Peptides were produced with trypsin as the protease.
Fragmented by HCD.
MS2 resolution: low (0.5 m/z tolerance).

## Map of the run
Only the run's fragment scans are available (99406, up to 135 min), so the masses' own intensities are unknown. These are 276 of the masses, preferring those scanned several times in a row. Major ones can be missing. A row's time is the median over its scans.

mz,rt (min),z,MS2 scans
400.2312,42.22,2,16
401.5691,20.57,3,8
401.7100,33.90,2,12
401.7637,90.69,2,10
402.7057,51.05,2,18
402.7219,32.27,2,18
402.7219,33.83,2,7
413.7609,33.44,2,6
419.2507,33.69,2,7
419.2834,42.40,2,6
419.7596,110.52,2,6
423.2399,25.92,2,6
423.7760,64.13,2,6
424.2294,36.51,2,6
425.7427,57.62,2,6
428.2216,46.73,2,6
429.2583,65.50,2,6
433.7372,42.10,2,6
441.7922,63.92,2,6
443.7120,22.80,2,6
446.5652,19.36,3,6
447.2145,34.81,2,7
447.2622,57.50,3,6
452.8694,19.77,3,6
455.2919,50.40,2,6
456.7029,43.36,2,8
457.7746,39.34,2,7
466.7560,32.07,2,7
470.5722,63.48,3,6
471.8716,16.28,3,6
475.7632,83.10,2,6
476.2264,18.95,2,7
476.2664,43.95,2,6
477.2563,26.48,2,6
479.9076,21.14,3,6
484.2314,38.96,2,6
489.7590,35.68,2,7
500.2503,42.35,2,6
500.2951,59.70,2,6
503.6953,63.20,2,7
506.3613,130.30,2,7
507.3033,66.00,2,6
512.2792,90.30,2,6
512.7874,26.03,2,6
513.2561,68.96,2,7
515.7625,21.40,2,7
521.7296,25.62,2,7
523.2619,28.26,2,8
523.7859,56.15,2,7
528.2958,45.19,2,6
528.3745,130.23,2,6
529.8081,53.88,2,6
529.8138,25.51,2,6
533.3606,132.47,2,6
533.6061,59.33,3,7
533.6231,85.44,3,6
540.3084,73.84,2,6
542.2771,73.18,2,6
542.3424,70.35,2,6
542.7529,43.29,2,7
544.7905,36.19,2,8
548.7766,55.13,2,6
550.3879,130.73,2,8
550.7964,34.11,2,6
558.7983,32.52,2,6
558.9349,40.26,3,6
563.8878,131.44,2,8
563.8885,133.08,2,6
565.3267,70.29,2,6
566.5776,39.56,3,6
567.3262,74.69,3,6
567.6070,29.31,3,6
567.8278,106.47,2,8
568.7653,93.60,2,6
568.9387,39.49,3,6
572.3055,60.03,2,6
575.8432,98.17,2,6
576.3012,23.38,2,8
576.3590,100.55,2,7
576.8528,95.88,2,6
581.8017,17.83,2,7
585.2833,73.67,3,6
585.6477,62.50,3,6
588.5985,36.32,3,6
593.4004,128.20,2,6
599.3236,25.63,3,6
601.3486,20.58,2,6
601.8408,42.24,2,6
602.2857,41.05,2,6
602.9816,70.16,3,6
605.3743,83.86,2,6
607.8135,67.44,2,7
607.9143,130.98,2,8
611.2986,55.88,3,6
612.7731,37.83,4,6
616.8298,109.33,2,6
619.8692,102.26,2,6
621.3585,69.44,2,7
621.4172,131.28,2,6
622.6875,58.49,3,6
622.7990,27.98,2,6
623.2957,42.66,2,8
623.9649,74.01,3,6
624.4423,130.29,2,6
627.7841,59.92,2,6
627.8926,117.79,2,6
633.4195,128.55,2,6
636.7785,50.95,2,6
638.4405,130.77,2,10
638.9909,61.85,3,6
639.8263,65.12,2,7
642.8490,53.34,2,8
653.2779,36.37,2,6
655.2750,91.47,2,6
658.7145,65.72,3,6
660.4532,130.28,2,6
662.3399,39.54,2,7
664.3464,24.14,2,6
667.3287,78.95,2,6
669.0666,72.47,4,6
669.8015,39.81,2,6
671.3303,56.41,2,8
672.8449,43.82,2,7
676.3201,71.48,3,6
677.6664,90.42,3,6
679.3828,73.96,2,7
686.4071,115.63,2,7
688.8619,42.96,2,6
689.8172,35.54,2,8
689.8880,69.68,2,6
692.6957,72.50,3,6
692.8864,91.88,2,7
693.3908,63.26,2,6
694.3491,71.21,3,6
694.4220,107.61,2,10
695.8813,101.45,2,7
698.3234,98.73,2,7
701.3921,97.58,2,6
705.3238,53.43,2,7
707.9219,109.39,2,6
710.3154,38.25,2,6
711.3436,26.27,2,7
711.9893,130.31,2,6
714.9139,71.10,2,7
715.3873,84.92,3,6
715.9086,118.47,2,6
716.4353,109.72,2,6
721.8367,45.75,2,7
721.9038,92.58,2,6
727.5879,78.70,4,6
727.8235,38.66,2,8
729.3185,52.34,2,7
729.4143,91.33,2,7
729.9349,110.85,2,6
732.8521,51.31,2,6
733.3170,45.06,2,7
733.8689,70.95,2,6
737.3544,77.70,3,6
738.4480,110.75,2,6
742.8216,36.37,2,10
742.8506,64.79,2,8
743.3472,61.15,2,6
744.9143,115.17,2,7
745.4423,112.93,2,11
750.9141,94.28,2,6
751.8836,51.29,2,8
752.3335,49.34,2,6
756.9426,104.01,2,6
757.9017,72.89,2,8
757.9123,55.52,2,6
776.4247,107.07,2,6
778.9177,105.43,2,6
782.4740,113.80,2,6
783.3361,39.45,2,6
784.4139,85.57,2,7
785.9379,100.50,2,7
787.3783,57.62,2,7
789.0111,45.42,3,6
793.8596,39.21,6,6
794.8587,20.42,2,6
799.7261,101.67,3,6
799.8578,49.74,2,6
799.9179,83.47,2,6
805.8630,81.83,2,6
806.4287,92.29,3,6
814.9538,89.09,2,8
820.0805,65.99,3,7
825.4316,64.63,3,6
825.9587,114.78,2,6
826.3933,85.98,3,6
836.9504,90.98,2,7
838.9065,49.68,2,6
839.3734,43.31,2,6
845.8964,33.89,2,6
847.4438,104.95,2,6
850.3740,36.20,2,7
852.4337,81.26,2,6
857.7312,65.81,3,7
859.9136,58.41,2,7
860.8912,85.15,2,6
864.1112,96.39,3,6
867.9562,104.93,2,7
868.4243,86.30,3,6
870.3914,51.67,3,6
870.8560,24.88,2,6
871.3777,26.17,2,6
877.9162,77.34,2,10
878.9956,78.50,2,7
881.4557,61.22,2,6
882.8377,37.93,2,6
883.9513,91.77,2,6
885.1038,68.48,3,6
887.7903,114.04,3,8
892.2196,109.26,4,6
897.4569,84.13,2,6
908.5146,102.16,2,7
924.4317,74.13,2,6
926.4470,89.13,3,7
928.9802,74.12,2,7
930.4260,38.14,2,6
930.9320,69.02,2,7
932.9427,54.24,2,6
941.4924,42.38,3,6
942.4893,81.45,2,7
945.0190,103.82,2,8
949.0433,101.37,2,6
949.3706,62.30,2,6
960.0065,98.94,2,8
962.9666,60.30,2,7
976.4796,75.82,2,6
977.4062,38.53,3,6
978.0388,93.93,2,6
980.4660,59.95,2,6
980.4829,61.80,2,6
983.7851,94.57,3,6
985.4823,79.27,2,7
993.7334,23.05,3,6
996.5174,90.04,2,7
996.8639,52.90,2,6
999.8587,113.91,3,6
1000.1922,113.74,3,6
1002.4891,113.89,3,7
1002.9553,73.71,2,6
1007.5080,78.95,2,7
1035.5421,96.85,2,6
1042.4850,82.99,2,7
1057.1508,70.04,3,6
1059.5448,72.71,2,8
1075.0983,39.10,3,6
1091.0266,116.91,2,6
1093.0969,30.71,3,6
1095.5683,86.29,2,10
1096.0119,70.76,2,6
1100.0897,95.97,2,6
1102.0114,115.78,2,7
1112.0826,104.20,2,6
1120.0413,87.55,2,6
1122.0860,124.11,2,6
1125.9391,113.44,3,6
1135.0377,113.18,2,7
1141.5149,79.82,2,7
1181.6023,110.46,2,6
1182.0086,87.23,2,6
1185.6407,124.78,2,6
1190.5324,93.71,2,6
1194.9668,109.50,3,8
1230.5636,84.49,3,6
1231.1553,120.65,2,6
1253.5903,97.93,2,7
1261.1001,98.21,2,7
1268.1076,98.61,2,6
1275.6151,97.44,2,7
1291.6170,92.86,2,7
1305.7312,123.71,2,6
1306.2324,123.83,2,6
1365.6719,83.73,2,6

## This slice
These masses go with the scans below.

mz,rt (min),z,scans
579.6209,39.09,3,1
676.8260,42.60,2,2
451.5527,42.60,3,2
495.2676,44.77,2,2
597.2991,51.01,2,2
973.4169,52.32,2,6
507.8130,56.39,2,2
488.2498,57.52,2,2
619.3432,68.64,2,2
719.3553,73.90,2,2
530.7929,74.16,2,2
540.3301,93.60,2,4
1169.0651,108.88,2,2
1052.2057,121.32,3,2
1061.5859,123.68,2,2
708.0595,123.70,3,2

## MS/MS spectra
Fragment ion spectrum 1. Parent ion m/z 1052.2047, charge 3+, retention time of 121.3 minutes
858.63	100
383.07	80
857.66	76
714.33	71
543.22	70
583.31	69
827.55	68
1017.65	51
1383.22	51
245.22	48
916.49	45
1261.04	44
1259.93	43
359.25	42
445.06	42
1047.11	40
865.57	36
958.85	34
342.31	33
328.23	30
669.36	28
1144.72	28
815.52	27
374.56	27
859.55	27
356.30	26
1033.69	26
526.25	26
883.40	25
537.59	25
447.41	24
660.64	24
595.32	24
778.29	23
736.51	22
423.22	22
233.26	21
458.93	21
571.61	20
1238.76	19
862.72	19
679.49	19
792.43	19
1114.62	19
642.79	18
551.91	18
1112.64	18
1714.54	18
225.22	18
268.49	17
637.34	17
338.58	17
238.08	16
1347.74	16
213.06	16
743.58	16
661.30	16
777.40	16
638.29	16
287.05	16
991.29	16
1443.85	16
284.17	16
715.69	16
Suggested sequence: IQEAQAALSRAQGDLAAAQATAQPRSMGGER via the M+1 peak
Match confidence: uncertain
Assignments: 792.43 is y7; 1017.65 is y9; 595.32 is y11^2; 857.66 is y17^2; 883.40 is b18^2; 1033.69 is b21^2; 1259.93 is b25^2; 287.05 is y2-17; 1112.64 is y22-18^2; 1347.74 is y27-18^2; 225.22 is b2-17; 777.40 is b15^2 or y23^3

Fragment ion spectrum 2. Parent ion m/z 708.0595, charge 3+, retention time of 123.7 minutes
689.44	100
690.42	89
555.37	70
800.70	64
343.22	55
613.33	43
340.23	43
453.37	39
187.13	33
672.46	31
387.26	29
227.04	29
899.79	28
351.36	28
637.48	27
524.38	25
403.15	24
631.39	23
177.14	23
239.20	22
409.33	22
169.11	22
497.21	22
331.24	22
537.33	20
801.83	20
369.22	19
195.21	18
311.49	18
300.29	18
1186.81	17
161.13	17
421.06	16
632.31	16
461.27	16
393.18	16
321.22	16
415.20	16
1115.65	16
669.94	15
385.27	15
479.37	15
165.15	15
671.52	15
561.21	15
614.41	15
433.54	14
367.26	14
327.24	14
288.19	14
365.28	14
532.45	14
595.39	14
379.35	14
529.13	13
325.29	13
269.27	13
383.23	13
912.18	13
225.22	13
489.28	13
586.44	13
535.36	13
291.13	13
Suggested sequence: DAIPELIALADTVSEIQPVK
Match confidence: probable
Assignments: 343.22 is y3; 800.70 is y7; 899.79 is y8; 1115.65 is y10; 1186.81 is y11; 912.18 is y17^2; 187.13 is b2; 300.29 is b3; 325.29 is y3-18; 453.37 is y4-18; 169.11 is b2-18; 379.35 is b4-18; 801.83 is y7 M+1

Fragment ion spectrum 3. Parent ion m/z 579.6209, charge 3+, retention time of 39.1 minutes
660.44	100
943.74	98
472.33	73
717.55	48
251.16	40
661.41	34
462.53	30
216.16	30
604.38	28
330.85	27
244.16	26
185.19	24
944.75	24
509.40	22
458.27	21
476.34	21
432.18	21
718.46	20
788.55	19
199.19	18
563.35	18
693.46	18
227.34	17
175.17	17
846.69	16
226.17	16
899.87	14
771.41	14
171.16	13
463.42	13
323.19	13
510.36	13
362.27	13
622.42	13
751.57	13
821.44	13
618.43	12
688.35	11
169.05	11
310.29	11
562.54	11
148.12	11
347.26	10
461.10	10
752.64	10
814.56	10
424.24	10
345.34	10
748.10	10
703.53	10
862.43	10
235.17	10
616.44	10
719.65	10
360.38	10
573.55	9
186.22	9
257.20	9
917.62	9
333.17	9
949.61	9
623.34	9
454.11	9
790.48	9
Suggested sequence: ANHWIAQGAQPTDTAR
Match confidence: secure
Assignments: 175.17 is y1; 347.26 is y3; 563.35 is y5; 660.44 is y6; 788.55 is y7; 323.19 is b3; 509.40 is b4; 622.42 is b5; 693.46 is b6; 821.44 is b7; 949.61 is b9; 604.38 is b5-18; 661.41 is y6 M+1

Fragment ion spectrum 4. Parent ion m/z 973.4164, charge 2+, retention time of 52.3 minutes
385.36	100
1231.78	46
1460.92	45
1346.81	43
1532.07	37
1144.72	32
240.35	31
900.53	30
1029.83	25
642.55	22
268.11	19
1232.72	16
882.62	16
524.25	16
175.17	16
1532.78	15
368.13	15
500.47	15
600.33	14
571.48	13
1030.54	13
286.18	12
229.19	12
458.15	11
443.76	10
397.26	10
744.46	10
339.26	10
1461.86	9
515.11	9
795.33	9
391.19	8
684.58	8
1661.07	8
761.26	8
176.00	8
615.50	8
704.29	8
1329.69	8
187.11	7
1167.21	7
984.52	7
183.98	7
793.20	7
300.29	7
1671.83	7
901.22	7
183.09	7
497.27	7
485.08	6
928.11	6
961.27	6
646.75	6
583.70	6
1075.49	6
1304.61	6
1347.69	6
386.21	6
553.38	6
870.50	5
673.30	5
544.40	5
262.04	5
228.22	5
Suggested sequence: EGVEANDSDEEEAADPIR
Match confidence: secure
Assignments: 175.17 is y1; 385.36 is y3; 500.47 is y4; 571.48 is y5; 642.55 is y6; 900.53 is y8; 1029.83 is y9; 1144.72 is y10; 1231.78 is y11; 1346.81 is y12; 1460.92 is y13; 1532.07 is y14; 1661.07 is y15; 187.11 is b2; 286.18 is b3; 600.33 is b6; 1304.61 is b12; 553.38 is y5-18; 882.62 is y8-18; 1329.69 is y12-17; 268.11 is b3-18; 397.26 is b4-18; 386.21 is y3 M+1; 1232.72 is y11 M+1; 1461.86 is y13 M+1

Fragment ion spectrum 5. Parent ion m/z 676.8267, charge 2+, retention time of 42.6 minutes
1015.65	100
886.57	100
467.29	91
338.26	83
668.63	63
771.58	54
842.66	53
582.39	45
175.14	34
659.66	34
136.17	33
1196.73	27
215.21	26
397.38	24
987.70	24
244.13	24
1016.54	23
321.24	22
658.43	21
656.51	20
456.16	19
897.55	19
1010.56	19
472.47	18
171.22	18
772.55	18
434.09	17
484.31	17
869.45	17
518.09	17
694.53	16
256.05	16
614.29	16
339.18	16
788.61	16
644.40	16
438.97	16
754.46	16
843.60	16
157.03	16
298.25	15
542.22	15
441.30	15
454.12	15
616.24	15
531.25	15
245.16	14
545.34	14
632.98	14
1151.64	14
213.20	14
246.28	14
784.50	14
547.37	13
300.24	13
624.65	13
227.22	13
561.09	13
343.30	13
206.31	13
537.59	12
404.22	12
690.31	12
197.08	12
Suggested sequence: RGELLSDDEYR
Match confidence: secure
Assignments: 175.14 is y1; 338.26 is y2; 467.29 is y3; 582.39 is y4; 784.50 is y6; 897.55 is y7; 1010.56 is y8; 1196.73 is y10; 343.30 is b3; 456.16 is b4; 656.51 is b6; 771.58 is b7; 886.57 is b8; 1015.65 is b9; 321.24 is y2-17; 754.46 is b7-17; 869.45 is b8-17; 136.17 is imm Y; 772.55 is b7 M+1; 1016.54 is b9 M+1

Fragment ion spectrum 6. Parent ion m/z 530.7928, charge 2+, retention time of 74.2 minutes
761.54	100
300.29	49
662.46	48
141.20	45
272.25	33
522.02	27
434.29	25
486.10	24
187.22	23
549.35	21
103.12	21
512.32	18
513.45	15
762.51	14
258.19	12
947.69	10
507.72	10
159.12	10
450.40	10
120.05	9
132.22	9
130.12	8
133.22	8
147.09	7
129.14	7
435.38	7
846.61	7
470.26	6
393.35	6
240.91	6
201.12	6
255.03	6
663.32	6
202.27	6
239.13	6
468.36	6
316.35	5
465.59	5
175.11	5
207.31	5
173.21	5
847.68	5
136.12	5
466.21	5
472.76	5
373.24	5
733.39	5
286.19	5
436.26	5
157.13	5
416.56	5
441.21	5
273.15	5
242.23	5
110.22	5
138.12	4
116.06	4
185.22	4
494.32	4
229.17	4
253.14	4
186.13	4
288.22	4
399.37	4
Suggested sequence: LWVLDTGTR
Match confidence: secure
Assignments: 175.11 is y1; 434.29 is y4; 549.35 is y5; 662.46 is y6; 761.54 is y7; 947.69 is y8; 300.29 is b2; 399.37 is b3; 512.32 is b4; 157.13 is y1-18; 258.19 is y2-18; 316.35 is y3-17; 494.32 is b4-18; 272.25 is a2; 522.02 is prec-18^2; 159.12 is imm W; 435.38 is y4 M+1; 663.32 is y6 M+1; 762.51 is y7 M+1

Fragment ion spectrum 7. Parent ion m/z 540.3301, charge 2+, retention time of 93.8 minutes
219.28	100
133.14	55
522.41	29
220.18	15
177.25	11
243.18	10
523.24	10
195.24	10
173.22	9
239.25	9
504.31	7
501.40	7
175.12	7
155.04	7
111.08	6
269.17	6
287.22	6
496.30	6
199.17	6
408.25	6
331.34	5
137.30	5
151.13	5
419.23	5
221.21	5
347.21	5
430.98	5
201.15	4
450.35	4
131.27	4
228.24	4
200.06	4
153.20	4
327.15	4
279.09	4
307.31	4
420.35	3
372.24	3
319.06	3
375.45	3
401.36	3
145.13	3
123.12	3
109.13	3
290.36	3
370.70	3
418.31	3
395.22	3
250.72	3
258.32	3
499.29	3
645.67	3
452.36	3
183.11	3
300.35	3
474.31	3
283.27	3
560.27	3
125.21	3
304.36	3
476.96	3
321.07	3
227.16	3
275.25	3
Suggested sequence: no peptide assigned

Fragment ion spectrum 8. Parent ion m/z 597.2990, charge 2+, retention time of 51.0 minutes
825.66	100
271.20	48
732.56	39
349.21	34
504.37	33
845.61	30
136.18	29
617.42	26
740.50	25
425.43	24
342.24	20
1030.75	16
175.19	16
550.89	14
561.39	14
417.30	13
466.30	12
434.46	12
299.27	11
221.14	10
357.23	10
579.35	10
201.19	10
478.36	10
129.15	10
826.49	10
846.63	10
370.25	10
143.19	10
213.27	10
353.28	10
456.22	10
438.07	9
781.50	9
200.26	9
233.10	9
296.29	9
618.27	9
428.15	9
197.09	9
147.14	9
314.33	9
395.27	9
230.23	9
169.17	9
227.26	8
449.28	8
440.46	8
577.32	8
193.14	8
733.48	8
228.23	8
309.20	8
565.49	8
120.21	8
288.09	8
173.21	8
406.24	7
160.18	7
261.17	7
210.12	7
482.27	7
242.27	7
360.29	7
Suggested sequence: YGQLDLSNAGR
Match confidence: secure
Assignments: 175.19 is y1; 417.30 is y4; 504.37 is y5; 617.42 is y6; 309.20 is y6^2; 732.56 is y7; 845.61 is y8; 1030.75 is y10; 221.14 is b2; 349.21 is b3; 577.32 is b5; 193.14 is a2; 618.27 is y6 M+1; 733.48 is y7 M+1; 846.63 is y8 M+1

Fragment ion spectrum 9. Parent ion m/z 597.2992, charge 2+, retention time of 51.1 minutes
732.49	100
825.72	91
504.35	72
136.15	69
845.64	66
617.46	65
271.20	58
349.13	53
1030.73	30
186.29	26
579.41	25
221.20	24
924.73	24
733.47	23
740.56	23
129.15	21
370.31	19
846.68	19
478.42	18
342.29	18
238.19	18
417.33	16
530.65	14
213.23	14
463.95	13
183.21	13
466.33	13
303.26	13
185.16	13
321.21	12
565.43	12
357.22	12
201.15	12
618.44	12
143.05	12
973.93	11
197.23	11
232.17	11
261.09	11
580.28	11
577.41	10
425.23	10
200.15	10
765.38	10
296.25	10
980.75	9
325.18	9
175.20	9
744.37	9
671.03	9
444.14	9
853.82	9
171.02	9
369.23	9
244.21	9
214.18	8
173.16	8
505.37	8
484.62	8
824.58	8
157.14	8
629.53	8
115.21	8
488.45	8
Same precursor as scan 8 and at about the same time. Shared peaks include that scan's b5, y1, y4, y5, y6, y7, y8 and y10.
Suggested sequence: YGQLDLSNAGR
Match confidence: secure
Assignments: 175.20 is y1; 232.17 is y2; 303.26 is y3; 417.33 is y4; 504.35 is y5; 617.46 is y6; 732.49 is y7; 845.64 is y8; 1030.73 is y10; 221.20 is b2; 349.13 is b3; 577.41 is b5; 157.14 is y1-18; 321.21 is a3; 505.37 is y5 M+1; 618.44 is y6 M+1; 733.47 is y7 M+1; 846.68 is y8 M+1

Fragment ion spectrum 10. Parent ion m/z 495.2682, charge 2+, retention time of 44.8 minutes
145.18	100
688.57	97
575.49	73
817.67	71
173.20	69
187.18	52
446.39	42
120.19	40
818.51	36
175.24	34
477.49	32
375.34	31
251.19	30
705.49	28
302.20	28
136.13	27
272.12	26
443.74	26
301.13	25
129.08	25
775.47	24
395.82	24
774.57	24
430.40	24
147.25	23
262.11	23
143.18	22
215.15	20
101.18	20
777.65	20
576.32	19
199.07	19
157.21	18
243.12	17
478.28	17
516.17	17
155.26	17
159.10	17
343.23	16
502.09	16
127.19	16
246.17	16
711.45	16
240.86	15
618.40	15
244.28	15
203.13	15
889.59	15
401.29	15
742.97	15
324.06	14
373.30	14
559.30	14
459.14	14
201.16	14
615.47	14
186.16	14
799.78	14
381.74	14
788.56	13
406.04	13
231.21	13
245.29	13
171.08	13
Suggested sequence: TAELEALSR
Match confidence: secure
Assignments: 175.24 is y1; 262.11 is y2; 375.34 is y3; 446.39 is y4; 575.49 is y5; 688.57 is y6; 817.67 is y7; 173.20 is b2; 302.20 is b3; 615.47 is b6; 157.21 is y1-18; 155.26 is b2-18; 145.18 is a2; 576.32 is y5 M+1; 818.51 is y7 M+1

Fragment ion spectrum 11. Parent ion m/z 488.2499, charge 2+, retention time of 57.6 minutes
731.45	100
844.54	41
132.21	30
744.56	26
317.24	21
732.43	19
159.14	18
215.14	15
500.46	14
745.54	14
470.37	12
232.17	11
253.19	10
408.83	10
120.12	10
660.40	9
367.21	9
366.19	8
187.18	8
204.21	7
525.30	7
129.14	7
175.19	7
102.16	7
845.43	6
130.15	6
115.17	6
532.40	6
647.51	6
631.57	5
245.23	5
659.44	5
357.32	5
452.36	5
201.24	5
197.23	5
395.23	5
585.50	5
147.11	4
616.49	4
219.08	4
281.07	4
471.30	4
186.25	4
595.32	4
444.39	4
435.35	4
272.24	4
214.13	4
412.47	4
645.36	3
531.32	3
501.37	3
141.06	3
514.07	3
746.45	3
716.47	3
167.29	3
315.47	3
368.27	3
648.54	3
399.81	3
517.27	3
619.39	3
Suggested sequence: AC[Carbamidomethyl]IRDDIL
Match confidence: secure
Assignments: 132.21 is y1; 245.23 is y2; 744.56 is y6; 232.17 is b2; 501.37 is b4; 616.49 is b5; 731.45 is b6; 366.19 is b6^2; 844.54 is b7; 214.13 is b2-18; 215.14 is b2-17; 204.21 is a2; 317.24 is a3; 732.43 is b6 M+1; 745.54 is y6 M+1; 845.43 is b7 M+1

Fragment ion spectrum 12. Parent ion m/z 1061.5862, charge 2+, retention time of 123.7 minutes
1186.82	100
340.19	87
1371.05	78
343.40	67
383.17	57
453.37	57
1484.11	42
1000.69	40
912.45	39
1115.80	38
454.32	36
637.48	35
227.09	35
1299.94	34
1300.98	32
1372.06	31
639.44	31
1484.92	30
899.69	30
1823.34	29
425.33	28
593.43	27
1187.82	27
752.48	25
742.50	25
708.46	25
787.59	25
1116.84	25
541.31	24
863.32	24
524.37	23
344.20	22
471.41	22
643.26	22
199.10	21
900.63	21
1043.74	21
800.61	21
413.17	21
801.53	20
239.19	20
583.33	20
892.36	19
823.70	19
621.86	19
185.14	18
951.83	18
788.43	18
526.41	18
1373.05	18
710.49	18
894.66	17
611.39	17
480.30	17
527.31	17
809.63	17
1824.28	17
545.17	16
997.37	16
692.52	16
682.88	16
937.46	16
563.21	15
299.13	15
Same neutral mass as scan 2, in a different charge state and at about the same time. Recurring here: scan 2's y3, y7, y8, y10, y11 and y17^2.
Suggested sequence: DAIPELIALADTVSEIQPVK
Match confidence: secure
Assignments: 343.40 is y3; 471.41 is y4; 800.61 is y7; 899.69 is y8; 1000.69 is y9; 1115.80 is y10; 1186.82 is y11; 1299.94 is y12; 1371.05 is y13; 1484.11 is y14; 742.50 is y14^2; 1823.34 is y17; 912.45 is y17^2; 526.41 is b5; 639.44 is b6; 752.48 is b7; 823.70 is b8; 453.37 is y4-18; 900.63 is y8 M+1; 1116.84 is y10 M+1; 1187.82 is y11 M+1; 1300.98 is y12 M+1; 1372.06 is y13 M+1; 1484.92 is y14 M+1; 1824.28 is y17 M+1

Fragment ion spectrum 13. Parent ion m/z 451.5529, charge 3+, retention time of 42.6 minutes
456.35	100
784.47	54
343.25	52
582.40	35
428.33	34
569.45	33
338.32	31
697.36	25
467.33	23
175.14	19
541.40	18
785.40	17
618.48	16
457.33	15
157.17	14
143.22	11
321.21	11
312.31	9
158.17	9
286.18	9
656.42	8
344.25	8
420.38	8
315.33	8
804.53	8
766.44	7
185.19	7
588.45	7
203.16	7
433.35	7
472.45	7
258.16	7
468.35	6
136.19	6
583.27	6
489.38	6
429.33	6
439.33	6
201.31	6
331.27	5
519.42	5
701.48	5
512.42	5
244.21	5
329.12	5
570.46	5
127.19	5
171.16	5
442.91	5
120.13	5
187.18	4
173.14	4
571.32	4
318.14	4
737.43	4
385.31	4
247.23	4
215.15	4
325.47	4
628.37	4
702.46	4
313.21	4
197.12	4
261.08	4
The same neutral mass as scan 5, at another charge and at about the same time. Shared peaks include scan 5's b3, b4, b6, y1, y2, y3, y4 and y6.
Suggested sequence: RGELLSDDEYR
Match confidence: secure
Assignments: 175.14 is y1; 338.32 is y2; 467.33 is y3; 582.40 is y4; 697.36 is y5; 784.47 is y6; 343.25 is b3; 456.35 is b4; 569.45 is b5; 656.42 is b6; 157.17 is y1-18; 321.21 is y2-17; 439.33 is b4-17; 315.33 is a3; 428.33 is a4; 136.19 is imm Y; 457.33 is b4 M+1; 468.35 is y3 M+1; 583.27 is y4 M+1; 785.40 is y6 M+1

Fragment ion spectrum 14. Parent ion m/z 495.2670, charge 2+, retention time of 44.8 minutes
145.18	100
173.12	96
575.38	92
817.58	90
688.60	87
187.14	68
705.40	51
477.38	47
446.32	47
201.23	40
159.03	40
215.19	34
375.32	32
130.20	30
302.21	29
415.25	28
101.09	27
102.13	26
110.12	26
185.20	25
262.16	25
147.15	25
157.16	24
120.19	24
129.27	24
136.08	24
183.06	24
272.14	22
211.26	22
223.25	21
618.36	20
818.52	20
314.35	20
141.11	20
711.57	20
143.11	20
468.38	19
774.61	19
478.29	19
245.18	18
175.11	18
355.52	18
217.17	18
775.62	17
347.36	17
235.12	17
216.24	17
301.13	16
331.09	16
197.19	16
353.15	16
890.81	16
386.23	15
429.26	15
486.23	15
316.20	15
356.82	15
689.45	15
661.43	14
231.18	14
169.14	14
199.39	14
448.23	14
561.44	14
The same precursor as scan 10 and at about the same time. Recurring here: that scan's b3, y1, y2, y3, y4, y5, y6 and y7.
Suggested sequence: TAELEALSR
Match confidence: secure
Assignments: 175.11 is y1; 262.16 is y2; 375.32 is y3; 446.32 is y4; 575.38 is y5; 688.60 is y6; 817.58 is y7; 173.12 is b2; 302.21 is b3; 415.25 is b4; 157.16 is y1-18; 245.18 is y2-17; 429.26 is y4-17; 145.18 is a2; 486.23 is prec-18^2; 689.45 is y6 M+1; 818.52 is y7 M+1

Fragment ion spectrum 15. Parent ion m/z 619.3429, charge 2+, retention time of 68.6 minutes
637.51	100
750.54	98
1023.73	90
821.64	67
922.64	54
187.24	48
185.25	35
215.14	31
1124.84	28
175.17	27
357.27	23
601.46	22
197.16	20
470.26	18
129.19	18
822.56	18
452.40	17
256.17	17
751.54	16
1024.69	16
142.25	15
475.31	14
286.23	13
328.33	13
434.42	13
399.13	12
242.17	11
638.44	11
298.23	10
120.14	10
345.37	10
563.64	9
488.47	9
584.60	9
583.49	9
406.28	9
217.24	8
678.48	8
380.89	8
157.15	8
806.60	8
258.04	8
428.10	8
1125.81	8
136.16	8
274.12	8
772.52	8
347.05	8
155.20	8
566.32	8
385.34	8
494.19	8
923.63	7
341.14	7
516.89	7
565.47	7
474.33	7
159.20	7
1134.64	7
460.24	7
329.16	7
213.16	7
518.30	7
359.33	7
Suggested sequence: LTTTAIYELGR
Match confidence: secure
Assignments: 175.17 is y1; 345.37 is y3; 474.33 is y4; 637.51 is y5; 750.54 is y6; 821.64 is y7; 922.64 is y8; 1023.73 is y9; 1124.84 is y10; 215.14 is b2; 488.47 is b5; 601.46 is b6; 157.15 is y1-18; 328.33 is y3-17; 197.16 is b2-18; 298.23 is b3-18; 470.26 is b5-18; 583.49 is b6-18; 187.24 is a2; 136.16 is imm Y; 638.44 is y5 M+1; 751.54 is y6 M+1; 822.56 is y7 M+1; 923.63 is y8 M+1; 1024.69 is y9 M+1; 1125.81 is y10 M+1

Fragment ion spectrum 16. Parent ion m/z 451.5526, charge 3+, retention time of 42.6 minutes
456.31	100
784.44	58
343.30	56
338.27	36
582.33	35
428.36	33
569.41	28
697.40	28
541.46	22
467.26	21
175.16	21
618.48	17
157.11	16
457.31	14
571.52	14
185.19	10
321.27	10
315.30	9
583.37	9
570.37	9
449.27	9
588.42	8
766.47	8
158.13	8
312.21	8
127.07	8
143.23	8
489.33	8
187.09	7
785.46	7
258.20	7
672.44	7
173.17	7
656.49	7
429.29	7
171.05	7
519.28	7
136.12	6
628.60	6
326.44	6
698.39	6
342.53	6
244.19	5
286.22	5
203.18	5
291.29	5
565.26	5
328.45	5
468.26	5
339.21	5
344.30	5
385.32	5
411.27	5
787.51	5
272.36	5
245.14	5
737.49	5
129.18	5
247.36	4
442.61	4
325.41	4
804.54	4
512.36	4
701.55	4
Same precursor as scan 13 and at about the same time. Recurring here: that scan's b5, b6, y1, y2, y3, y4, y5 and y6.
Suggested sequence: RGELLSDDEYR
Match confidence: secure
Assignments: 175.16 is y1; 338.27 is y2; 467.26 is y3; 582.33 is y4; 697.40 is y5; 784.44 is y6; 343.30 is b3; 456.31 is b4; 569.41 is b5; 656.49 is b6; 157.11 is y1-18; 321.27 is y2-17; 565.26 is y4-17; 129.18 is a1; 315.30 is a3; 428.36 is a4; 449.27 is y7^2 or y3-18; 136.12 is imm Y; 457.31 is b4 M+1; 468.26 is y3 M+1; 583.37 is y4 M+1; 698.39 is y5 M+1; 785.46 is y6 M+1

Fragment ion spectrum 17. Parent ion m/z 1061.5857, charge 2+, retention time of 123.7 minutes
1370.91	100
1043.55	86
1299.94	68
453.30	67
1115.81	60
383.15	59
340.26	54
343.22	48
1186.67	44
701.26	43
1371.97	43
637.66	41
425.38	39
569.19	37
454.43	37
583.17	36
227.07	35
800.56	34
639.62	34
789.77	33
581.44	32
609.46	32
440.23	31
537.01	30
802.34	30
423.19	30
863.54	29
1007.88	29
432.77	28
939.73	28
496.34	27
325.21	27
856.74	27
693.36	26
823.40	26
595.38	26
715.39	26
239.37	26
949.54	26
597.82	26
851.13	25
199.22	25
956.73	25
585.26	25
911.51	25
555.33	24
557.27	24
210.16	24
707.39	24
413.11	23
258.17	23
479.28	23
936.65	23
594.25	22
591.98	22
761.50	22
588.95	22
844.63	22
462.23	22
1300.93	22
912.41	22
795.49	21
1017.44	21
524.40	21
The same neutral mass as scan 2, in a different charge state and at about the same time. Recurring here: that scan's y3, y7, y10 and y11.
Suggested sequence: DAIPELIALADTVSEIQPVK
Match confidence: probable
Assignments: 343.22 is y3; 800.56 is y7; 1115.81 is y10; 1186.67 is y11; 594.25 is y11^2; 1299.94 is y12; 1370.91 is y13; 863.54 is y16^2; 639.62 is b6; 823.40 is b8; 936.65 is b9; 1007.88 is b10; 325.21 is y3-18; 453.30 is y4-18; 795.49 is a8; 1300.93 is y12 M+1; 1371.97 is y13 M+1

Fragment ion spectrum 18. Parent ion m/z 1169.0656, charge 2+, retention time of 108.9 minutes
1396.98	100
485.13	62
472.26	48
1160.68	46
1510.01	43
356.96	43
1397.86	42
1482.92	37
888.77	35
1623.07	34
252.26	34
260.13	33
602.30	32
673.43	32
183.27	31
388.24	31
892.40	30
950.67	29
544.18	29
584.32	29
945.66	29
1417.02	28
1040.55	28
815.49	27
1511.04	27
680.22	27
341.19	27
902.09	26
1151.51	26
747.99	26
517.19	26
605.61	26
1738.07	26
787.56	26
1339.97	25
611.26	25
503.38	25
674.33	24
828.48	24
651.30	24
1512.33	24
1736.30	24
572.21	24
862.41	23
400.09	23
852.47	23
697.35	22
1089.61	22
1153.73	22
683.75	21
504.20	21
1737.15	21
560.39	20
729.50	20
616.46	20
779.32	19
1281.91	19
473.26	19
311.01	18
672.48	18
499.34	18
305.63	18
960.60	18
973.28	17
Suggested sequence: SGDQDVLLLGDFNAYGAEDPIK
Match confidence: secure
Assignments: 472.26 is y4; 672.48 is y6; 729.50 is y7; 892.40 is y8; 1396.98 is y13; 1510.01 is y14; 1623.07 is y15; 388.24 is b4; 503.38 is b5; 602.30 is b6; 828.48 is b8; 945.66 is y9-18; 485.13 is b5-18; 697.35 is b7-18; 260.13 is b3 or y2; 584.32 is b6-18 or y5-17; 473.26 is y4 M+1; 1397.86 is y13 M+1; 1511.04 is y14 M+1

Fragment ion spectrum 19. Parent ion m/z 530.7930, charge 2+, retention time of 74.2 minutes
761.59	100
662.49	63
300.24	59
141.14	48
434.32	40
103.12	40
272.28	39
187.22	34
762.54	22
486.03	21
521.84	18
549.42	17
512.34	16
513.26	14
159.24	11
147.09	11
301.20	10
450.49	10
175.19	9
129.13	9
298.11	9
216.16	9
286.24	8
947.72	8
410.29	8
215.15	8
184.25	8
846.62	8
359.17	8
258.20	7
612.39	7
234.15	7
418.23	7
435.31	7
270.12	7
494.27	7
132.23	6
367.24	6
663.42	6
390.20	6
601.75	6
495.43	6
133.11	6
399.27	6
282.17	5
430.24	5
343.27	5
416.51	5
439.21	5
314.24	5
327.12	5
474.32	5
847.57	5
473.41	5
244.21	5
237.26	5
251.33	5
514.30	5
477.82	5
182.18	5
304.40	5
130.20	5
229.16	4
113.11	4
The same precursor as scan 6 and at about the same time. Shared peaks include that scan's b3, b4, y1, y4, y5, y6, y7 and y8.
Suggested sequence: LWVLDTGTR
Match confidence: secure
Assignments: 175.19 is y1; 434.32 is y4; 549.42 is y5; 662.49 is y6; 761.59 is y7; 947.72 is y8; 300.24 is b2; 399.27 is b3; 512.34 is b4; 258.20 is y2-18; 282.17 is b2-18; 494.27 is b4-18; 272.28 is a2; 521.84 is prec-18^2; 159.24 is imm W; 435.31 is y4 M+1; 663.42 is y6 M+1; 762.54 is y7 M+1

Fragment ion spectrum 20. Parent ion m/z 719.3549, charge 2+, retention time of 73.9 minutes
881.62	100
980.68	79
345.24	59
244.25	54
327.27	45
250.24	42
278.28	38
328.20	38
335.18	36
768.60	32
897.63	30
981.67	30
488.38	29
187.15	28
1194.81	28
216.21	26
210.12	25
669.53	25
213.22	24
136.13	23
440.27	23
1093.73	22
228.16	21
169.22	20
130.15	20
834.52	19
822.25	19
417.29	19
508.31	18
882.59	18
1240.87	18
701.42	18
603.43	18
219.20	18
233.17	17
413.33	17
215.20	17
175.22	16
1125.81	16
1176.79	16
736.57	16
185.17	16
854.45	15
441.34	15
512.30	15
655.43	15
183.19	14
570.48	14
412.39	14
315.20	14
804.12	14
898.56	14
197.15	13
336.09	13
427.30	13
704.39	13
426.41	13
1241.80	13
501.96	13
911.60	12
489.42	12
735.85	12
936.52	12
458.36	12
Suggested sequence: GWTIVYDDAGNVK
Match confidence: secure
Assignments: 417.29 is y4; 488.38 is y5; 603.43 is y6; 881.62 is y8; 980.68 is y9; 1093.73 is y10; 1194.81 is y11; 244.25 is b2; 345.24 is b3; 458.36 is b4; 130.15 is y1-17; 701.42 is y7-17; 1176.79 is y11-18; 327.27 is b3-18; 440.27 is b4-18; 216.21 is a2; 136.13 is imm Y; 489.42 is y5 M+1; 882.59 is y8 M+1; 981.67 is y9 M+1

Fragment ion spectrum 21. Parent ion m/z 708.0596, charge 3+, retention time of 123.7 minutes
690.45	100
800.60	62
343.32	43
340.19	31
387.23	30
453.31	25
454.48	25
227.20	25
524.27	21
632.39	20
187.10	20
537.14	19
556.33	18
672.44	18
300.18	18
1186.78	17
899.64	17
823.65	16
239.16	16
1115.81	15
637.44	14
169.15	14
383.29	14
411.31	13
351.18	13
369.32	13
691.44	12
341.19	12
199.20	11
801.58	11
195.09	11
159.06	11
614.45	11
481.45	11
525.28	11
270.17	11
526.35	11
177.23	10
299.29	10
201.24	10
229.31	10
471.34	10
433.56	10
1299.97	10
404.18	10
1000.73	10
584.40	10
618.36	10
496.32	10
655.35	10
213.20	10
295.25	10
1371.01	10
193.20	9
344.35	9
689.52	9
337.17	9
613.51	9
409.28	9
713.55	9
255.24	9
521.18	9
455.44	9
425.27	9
The same neutral mass as scan 17, at another charge and at about the same time. The peaks in common include scan 17's b8, y3, y7, y10, y11, y12 and y13.
Suggested sequence: DAIPELIALADTVSEIQPVK
Match confidence: secure
Assignments: 343.32 is y3; 471.34 is y4; 584.40 is y5; 713.55 is y6; 800.60 is y7; 899.64 is y8; 1000.73 is y9; 1115.81 is y10; 1186.78 is y11; 1299.97 is y12; 1371.01 is y13; 187.10 is b2; 300.18 is b3; 823.65 is b8; 229.31 is y2-17; 453.31 is y4-18; 169.15 is b2-18; 801.58 is y7 M+1

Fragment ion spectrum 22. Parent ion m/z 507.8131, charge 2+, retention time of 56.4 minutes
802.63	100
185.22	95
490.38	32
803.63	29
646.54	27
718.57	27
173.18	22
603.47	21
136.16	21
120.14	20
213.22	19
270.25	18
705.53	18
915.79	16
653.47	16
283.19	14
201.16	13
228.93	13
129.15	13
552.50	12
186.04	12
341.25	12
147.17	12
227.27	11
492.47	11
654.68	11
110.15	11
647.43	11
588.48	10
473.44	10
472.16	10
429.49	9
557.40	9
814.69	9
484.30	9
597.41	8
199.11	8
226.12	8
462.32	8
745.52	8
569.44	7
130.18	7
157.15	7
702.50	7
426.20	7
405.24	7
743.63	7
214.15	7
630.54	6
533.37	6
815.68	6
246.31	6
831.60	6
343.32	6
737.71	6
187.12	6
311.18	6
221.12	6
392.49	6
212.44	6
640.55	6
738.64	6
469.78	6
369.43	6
Suggested sequence: VIGVLASEVK
Match confidence: secure
Assignments: 147.17 is y1; 246.31 is y2; 462.32 is y4; 533.37 is y5; 646.54 is y6; 745.52 is y7; 802.63 is y8; 915.79 is y9; 213.22 is b2; 270.25 is b3; 369.43 is b4; 640.55 is b7; 129.15 is y1-18; 185.22 is a2; 341.25 is a4; 647.43 is y6 M+1; 803.63 is y8 M+1

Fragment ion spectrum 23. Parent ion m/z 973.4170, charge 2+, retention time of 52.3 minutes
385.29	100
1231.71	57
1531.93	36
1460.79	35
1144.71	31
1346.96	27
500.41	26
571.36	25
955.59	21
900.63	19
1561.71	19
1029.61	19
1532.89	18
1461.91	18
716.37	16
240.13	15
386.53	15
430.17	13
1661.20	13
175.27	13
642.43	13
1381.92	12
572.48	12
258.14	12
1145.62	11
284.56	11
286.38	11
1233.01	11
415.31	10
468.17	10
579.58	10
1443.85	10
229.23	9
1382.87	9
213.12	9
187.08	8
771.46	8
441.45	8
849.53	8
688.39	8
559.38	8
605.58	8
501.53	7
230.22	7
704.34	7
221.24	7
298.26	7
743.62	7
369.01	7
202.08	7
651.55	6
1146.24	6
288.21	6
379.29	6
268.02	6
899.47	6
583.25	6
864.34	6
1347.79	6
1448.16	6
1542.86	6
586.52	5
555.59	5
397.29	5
The same precursor as scan 4 and at about the same time. The peaks in common include scan 4's y5, y6, y8, y9, y10, y11, y13 and y14.
Suggested sequence: EGVEANDSDEEEAADPIR
Match confidence: secure
Assignments: 175.27 is y1; 288.21 is y2; 385.29 is y3; 500.41 is y4; 571.36 is y5; 642.43 is y6; 771.46 is y7; 900.63 is y8; 1029.61 is y9; 1144.71 is y10; 1231.71 is y11; 1460.79 is y13; 1531.93 is y14; 187.08 is b2; 286.38 is b3; 415.31 is b4; 1561.71 is b15; 397.29 is b4-18; 583.25 is b6-17; 899.47 is b9-18; 258.14 is a3; 501.53 is y4 M+1; 572.48 is y5 M+1; 1145.62 is y10 M+1; 1461.91 is y13 M+1; 1532.89 is y14 M+1

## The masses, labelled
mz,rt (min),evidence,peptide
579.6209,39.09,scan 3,ANHWIAQGAQPTDTAR
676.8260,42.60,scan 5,RGELLSDDEYR
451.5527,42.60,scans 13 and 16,RGELLSDDEYR
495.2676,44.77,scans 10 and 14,TAELEALSR
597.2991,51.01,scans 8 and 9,YGQLDLSNAGR
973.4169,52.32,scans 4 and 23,EGVEANDSDEEEAADPIR
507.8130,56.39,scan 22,VIGVLASEVK
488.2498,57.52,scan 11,AC[Carbamidomethyl]IRDDIL
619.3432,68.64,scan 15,LTTTAIYELGR
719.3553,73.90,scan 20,GWTIVYDDAGNVK
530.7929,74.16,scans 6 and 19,LWVLDTGTR
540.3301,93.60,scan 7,unlabelled
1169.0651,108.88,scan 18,SGDQDVLLLGDFNAYGAEDPIK
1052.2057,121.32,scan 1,IQEAQAALSRAQGDLAAAQATAQPRSMGGER via the M+1 peak (only a guess)
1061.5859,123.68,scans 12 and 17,DAIPELIALADTVSEIQPVK
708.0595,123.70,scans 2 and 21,DAIPELIALADTVSEIQPVK